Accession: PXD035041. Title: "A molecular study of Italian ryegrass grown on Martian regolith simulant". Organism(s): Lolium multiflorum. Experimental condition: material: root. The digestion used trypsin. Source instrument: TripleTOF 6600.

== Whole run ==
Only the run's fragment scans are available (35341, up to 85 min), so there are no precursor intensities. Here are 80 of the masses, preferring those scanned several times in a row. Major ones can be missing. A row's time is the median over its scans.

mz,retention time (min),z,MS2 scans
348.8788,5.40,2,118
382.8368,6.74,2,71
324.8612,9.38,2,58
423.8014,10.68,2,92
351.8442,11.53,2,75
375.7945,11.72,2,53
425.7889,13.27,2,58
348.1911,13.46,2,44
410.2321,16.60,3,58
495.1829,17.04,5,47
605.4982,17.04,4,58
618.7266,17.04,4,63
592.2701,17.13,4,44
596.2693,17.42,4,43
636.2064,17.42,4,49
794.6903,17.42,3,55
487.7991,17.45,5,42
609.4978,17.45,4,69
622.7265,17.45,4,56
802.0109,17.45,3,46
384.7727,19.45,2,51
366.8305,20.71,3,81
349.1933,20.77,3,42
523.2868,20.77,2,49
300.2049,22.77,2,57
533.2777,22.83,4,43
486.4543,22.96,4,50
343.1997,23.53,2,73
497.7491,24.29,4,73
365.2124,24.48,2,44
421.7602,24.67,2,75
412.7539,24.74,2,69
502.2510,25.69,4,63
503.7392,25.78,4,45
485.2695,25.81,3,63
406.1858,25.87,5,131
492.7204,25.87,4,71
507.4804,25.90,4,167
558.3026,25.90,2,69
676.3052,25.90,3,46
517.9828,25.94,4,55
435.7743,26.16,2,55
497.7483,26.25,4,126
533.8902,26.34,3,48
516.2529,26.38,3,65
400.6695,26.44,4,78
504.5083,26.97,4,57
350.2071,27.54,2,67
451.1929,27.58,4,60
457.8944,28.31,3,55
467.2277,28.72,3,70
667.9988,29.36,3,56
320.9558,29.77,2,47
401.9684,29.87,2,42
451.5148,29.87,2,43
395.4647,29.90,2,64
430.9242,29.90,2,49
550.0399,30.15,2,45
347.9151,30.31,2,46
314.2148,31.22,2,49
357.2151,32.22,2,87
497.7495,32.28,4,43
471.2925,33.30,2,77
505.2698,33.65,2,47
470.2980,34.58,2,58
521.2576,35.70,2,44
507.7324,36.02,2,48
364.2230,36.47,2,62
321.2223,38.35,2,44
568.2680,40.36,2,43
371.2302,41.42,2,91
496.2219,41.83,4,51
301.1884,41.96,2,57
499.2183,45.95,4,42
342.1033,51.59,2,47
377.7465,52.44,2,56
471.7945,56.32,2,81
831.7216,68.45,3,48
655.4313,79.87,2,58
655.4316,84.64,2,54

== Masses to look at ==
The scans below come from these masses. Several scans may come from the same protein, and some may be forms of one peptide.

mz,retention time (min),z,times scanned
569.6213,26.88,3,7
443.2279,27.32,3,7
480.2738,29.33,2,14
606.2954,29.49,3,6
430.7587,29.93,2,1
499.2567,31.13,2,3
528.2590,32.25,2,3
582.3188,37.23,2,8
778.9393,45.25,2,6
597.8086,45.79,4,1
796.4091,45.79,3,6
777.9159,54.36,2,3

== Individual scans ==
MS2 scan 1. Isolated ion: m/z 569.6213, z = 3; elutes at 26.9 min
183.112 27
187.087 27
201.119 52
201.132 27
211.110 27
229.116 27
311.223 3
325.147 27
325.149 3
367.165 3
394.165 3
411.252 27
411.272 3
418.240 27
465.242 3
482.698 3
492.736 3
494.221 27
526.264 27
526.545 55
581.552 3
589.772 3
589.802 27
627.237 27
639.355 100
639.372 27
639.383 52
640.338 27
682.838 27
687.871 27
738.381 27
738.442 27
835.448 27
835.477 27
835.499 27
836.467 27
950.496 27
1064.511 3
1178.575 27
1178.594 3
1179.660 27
Ions assigned:
411.252	y3
526.264	y4
639.355	y5
738.442	y6
835.477	y7
418.240	y7 2+
1064.511	y9
1178.594	y10
589.802	y10 2+
682.838	y12 2+
229.116	b2
211.110	b2-H2O
325.149	b3-H2O
201.119	a2
465.242	IDVH internal
836.467	y7 iso1
Best hit: EVNSVNDNPVIDVHR
Estimated probability: 99%

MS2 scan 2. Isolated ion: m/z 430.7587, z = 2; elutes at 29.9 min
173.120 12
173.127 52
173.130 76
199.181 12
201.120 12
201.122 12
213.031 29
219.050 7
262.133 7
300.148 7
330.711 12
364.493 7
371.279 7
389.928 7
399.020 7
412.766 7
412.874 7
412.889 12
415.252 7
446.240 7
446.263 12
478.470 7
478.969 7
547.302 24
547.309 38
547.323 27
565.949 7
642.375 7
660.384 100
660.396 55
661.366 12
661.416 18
Ions assigned:
262.133	y2
446.263	y4
547.309	y5
660.396	y6
330.711	y6 2+
201.122	b2
415.252	b4
642.375	y6-H2O
173.127	a2
Best hit: SLITAIDK
Estimated probability: 99%

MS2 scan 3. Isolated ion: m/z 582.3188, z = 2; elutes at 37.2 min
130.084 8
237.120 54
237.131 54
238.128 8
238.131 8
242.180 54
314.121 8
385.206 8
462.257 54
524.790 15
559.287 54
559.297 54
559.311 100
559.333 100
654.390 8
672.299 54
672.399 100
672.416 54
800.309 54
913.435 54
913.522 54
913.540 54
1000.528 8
Ions assigned:
462.257	y4
559.311	y5
672.399	y6
913.540	y8
130.084	y1-NH3
654.390	y6-H2O
Best hit: YSIQLPTDVK
Estimated probability: 99%

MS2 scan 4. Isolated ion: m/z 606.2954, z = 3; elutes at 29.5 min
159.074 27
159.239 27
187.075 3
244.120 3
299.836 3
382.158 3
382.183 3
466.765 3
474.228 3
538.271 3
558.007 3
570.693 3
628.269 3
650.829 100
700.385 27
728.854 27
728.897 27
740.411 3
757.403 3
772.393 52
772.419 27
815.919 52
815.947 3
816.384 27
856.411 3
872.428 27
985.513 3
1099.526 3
Ions assigned:
757.403	y6
872.428	y7
985.513	y8
650.829	y11 2+
700.385	y12 2+
728.854	y13 2+
772.393	y14 2+
815.919	y15 2+
187.075	b2
159.074	a2
Best hit: DASSGVSVELDEEARPR
Estimated probability: 99%

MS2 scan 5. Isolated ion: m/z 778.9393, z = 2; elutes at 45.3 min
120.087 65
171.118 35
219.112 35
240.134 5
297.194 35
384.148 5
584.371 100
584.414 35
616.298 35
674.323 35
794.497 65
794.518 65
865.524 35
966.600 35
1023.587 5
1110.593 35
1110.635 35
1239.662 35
Ions assigned:
584.371	y5
794.518	y7
865.524	y8
966.600	y9
1023.587	y10
1110.635	y11
1239.662	y12
171.118	b2
674.323	b7-H2O
219.112	AF internal
Best hit: VAFESGTAPIPNLIK
Estimated probability: 99%

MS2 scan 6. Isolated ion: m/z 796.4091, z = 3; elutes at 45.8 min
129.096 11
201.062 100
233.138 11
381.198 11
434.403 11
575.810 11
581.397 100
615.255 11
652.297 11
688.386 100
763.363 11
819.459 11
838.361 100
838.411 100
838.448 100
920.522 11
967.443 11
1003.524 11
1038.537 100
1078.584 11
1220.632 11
Ions assigned:
838.448	y8
967.443	y9
1038.537	y10
819.459	b8
920.522	b9
1078.584	b11
1220.632	b13
688.386	b7-H2O
1003.524	b10-H2O
Best hit: AVLVDHALTTGAAEAEGEATVFSK
Estimated probability: 90%

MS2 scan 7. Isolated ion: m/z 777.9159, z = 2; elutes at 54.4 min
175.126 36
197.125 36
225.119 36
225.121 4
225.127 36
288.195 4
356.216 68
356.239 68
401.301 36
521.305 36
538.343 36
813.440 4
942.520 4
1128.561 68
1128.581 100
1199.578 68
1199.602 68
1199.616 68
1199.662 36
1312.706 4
Ions assigned:
288.195	y2
538.343	y4
942.520	y7
1128.581	y9
1199.616	y10
1312.706	y11
356.216	b3
521.305	y4-NH3
225.121	b2-H2O
Best hit: (ac)-SLIAGEEFQHILR
Estimated probability: 99%

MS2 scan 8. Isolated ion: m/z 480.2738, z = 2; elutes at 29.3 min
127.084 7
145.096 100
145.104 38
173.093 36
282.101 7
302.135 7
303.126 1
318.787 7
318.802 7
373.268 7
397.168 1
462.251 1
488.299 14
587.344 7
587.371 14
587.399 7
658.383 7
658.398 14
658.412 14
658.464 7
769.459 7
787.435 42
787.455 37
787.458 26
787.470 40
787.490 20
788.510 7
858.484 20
Ions assigned:
373.268	y3
488.299	y4
587.371	y5
658.412	y6
787.455	y7
858.484	y8
173.093	b2
302.135	b3
769.459	y7-H2O
145.096	a2
Best hit: TAEAVDILK
Estimated probability: 99%

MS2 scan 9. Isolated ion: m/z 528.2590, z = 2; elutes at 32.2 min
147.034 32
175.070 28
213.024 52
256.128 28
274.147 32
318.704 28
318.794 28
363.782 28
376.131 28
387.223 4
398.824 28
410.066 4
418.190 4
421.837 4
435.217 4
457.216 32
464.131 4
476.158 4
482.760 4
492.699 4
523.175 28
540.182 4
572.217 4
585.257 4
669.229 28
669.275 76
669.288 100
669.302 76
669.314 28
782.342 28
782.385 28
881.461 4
Ions assigned:
457.216	y3
572.217	y4
669.288	y5
782.385	y6
881.461	y7
175.070	b2
274.147	b3
387.223	b4
256.128	b3-H2O
Best hit: SSVLPDM(diox)FK
Estimated probability: 90%

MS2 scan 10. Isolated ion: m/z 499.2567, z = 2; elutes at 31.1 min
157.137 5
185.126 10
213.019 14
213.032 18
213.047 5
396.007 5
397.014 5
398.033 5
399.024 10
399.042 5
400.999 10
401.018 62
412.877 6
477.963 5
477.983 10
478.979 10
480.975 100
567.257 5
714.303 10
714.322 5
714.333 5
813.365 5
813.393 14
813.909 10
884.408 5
Ions assigned:
567.257	y5
714.322	y6
813.393	y7
884.408	y8
185.126	b2
157.137	a2
Best hit: LAVFDAAM(diox)K
Estimated probability: 40%

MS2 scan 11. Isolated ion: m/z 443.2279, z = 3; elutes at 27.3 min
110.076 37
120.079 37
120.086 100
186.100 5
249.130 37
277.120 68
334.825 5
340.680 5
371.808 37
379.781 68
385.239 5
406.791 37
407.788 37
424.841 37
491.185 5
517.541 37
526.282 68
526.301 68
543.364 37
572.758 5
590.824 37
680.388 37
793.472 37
Ions assigned:
680.388	y6
793.472	y7
526.282	y9 2+
277.120	b2
526.301	y5-NH3
120.079	imm(F)
Best hit: FEEELHSALPR
Estimated probability: 85%

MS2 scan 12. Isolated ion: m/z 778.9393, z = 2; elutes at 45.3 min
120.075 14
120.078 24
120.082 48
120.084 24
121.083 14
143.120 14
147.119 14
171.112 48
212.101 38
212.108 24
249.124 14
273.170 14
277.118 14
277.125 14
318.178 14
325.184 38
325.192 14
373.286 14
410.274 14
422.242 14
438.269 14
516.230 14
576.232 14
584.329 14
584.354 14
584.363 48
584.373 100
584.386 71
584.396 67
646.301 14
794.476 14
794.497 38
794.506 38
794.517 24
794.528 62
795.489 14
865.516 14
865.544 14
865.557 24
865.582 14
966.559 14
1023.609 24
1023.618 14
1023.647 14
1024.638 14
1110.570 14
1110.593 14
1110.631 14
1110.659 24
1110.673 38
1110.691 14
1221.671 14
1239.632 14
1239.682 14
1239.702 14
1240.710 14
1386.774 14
Same precursor as scan 5 and at about the same time. Recurring here: scan 5's b2, y5, y7 and y11.
Ions assigned:
147.119	y1
373.286	y3
584.373	y5
794.517	y7
865.544	y8
1023.618	y10
1110.659	y11
1239.702	y12
1386.774	y13
171.112	b2
318.178	b3
1221.671	y12-H2O
516.230	b5-H2O
143.120	a2
325.192	IPN internal
422.242	PIPN internal
438.269	IPNL internal
120.082	imm(F)
1024.638	y10 iso1
1240.710	y12 iso1
Best hit: VAFESGTAPIPNLIK
Estimated probability: 99%

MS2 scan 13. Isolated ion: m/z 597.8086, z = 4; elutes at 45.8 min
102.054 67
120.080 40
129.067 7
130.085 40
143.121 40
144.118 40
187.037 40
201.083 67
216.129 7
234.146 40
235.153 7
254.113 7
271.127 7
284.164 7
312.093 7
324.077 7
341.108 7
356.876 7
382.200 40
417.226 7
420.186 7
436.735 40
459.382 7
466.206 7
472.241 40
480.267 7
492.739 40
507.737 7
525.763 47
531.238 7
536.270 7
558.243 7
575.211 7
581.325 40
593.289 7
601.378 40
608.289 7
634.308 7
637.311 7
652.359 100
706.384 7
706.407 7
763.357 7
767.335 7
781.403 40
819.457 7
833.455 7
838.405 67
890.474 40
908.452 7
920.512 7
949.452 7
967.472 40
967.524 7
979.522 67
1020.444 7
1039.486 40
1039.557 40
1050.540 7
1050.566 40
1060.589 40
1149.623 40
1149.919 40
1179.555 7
Ions assigned:
234.146	y2
480.267	y4
581.325	y5
652.359	y6
781.403	y7
838.405	y8
967.472	y9
706.384	b7
819.457	b8
920.512	b9
1149.623	b12
130.085	y1-NH3
216.129	y2-H2O
382.200	y7-H2O 2+
949.452	y9-H2O
1060.589	b11-H2O
143.121	a2
593.289	precursor-NH3 4+
129.067	GA internal
201.083	AE internal
102.054	imm(E)
120.080	imm(F)
235.153	y2 iso1
Best hit: AVLVDHALTTGAAEAEGEATVFSK isolated at M+1
Estimated probability: 90%

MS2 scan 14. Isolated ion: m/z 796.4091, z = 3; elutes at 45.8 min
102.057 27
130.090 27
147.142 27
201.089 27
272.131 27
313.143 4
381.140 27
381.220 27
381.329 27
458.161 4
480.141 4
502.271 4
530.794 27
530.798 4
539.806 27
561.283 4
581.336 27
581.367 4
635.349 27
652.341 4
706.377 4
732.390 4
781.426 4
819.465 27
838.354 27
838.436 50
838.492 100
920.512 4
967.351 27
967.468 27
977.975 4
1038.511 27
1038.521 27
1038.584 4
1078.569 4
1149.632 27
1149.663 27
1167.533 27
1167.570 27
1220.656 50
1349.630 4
The same precursor as scan 6 and at about the same time. Shared peaks include scan 6's b8, b9, b11, b13 and y8.
Ions assigned:
381.220	y3
581.336	y5
652.341	y6
781.426	y7
838.436	y8
967.468	y9
1038.511	y10
1167.570	y11
635.349	b6
706.377	b7
819.465	b8
920.512	b9
1078.569	b11
539.806	b11 2+
1149.632	b12
1220.656	b13
130.090	y1-NH3
1349.630	y14-NH3
502.271	b10-H2O 2+
530.794	b11-H2O 2+
201.089	AE internal
102.057	imm(E)
Best hit: AVLVDHALTTGAAEAEGEATVFSK
Estimated probability: 99%

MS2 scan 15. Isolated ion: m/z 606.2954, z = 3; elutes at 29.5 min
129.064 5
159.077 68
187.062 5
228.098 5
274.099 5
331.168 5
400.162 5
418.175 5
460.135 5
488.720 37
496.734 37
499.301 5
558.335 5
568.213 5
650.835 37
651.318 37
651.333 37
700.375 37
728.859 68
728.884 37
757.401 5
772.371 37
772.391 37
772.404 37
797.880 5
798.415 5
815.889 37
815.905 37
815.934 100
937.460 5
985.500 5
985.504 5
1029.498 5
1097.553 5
The same precursor as scan 4 and at about the same time. Recurring here: scan 4's y6, y8, y11 2+, y12 2+, y14 2+ and y15 2+.
Ions assigned:
499.301	y4
757.401	y6
985.504	y8
650.835	y11 2+
700.375	y12 2+
728.884	y13 2+
772.391	y14 2+
815.905	y15 2+
274.099	b3
1097.553	y9-NH3
159.077	a2
651.333	y11 2+ iso1
Best hit: DASSGVSVELDEEARPR
Estimated probability: 99%

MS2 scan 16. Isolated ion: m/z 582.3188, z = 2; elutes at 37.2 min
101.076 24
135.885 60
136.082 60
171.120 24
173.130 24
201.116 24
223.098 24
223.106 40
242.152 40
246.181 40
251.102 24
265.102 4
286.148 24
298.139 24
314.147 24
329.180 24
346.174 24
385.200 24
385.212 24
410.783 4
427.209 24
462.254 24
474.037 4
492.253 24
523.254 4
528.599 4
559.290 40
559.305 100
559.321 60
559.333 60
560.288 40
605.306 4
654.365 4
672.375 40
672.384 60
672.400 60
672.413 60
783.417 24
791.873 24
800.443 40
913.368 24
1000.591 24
The same precursor as scan 3 and at about the same time. Shared peaks include that scan's y4, y5 and y6.
Ions assigned:
246.181	y2
462.254	y4
559.305	y5
672.400	y6
800.443	y7
1000.591	y9
251.102	b2
492.253	b4
605.306	b5
654.365	y6-H2O
783.417	y7-NH3
346.174	b3-H2O
223.106	a2
329.180	SIQ internal
Best hit: YSIQLPTDVK
Estimated probability: 99%

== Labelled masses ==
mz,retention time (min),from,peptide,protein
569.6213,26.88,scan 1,EVNSVNDNPVIDVHR,Phenylalanine ammonia-lyase (A0AAD8VSM0)
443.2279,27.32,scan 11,FEEELHSALPR,Phenylalanine ammonia-lyase (A0AAD8VSM0)
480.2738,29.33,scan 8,TAEAVDILK,Phenylalanine ammonia-lyase (A0AAD8VSM0)
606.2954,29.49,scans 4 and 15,DASSGVSVELDEEARPR,Phenylalanine ammonia-lyase (A0AAD8VSM0)
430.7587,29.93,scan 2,SLITAIDK,Phenylalanine ammonia-lyase (A0AAD8VSM0)
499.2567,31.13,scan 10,LAVFDAAM(diox)K (only a guess),"Aconitate hydratase (A0AAD8SLK5), if the peptide is right"
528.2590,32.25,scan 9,SSVLPDM(diox)FK,Aconitate hydratase (A0AAD8SLK5)
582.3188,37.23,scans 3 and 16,YSIQLPTDVK,Aconitate hydratase (A0AAD8SLK5)
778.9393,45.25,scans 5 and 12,VAFESGTAPIPNLIK,Phenylalanine ammonia-lyase (A0AAD8VSM0)
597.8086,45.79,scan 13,AVLVDHALTTGAAEAEGEATVFSK isolated at M+1,Phenylalanine ammonia-lyase (A0AAD8VSM0)
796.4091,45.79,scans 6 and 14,AVLVDHALTTGAAEAEGEATVFSK,Phenylalanine ammonia-lyase (A0AAD8VSM0)
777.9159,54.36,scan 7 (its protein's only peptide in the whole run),(ac)-SLIAGEEFQHILR,40S ribosomal protein S18 (A0AAD8S0C7) (rests on one peptide)

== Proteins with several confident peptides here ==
- Scans 1, 2, 4, 5, 6, 8, 11, 12, 13, 14 and 15: 7 peptides of Phenylalanine ammonia-lyase (QYE76_023789, A0AAD8VSM0). These scans cover residues 62-78, 365-379, 489-497, 553-560, 583-606, 610-620 and 627-641 of its 705 residues.
- Scans 3, 9 and 16: 2 peptides of Aconitate hydratase (QYE76_071010, A0AAD8SLK5). These scans cover residues 701-709 and 935-944 of its 994 residues. Scan 10 may belong here too.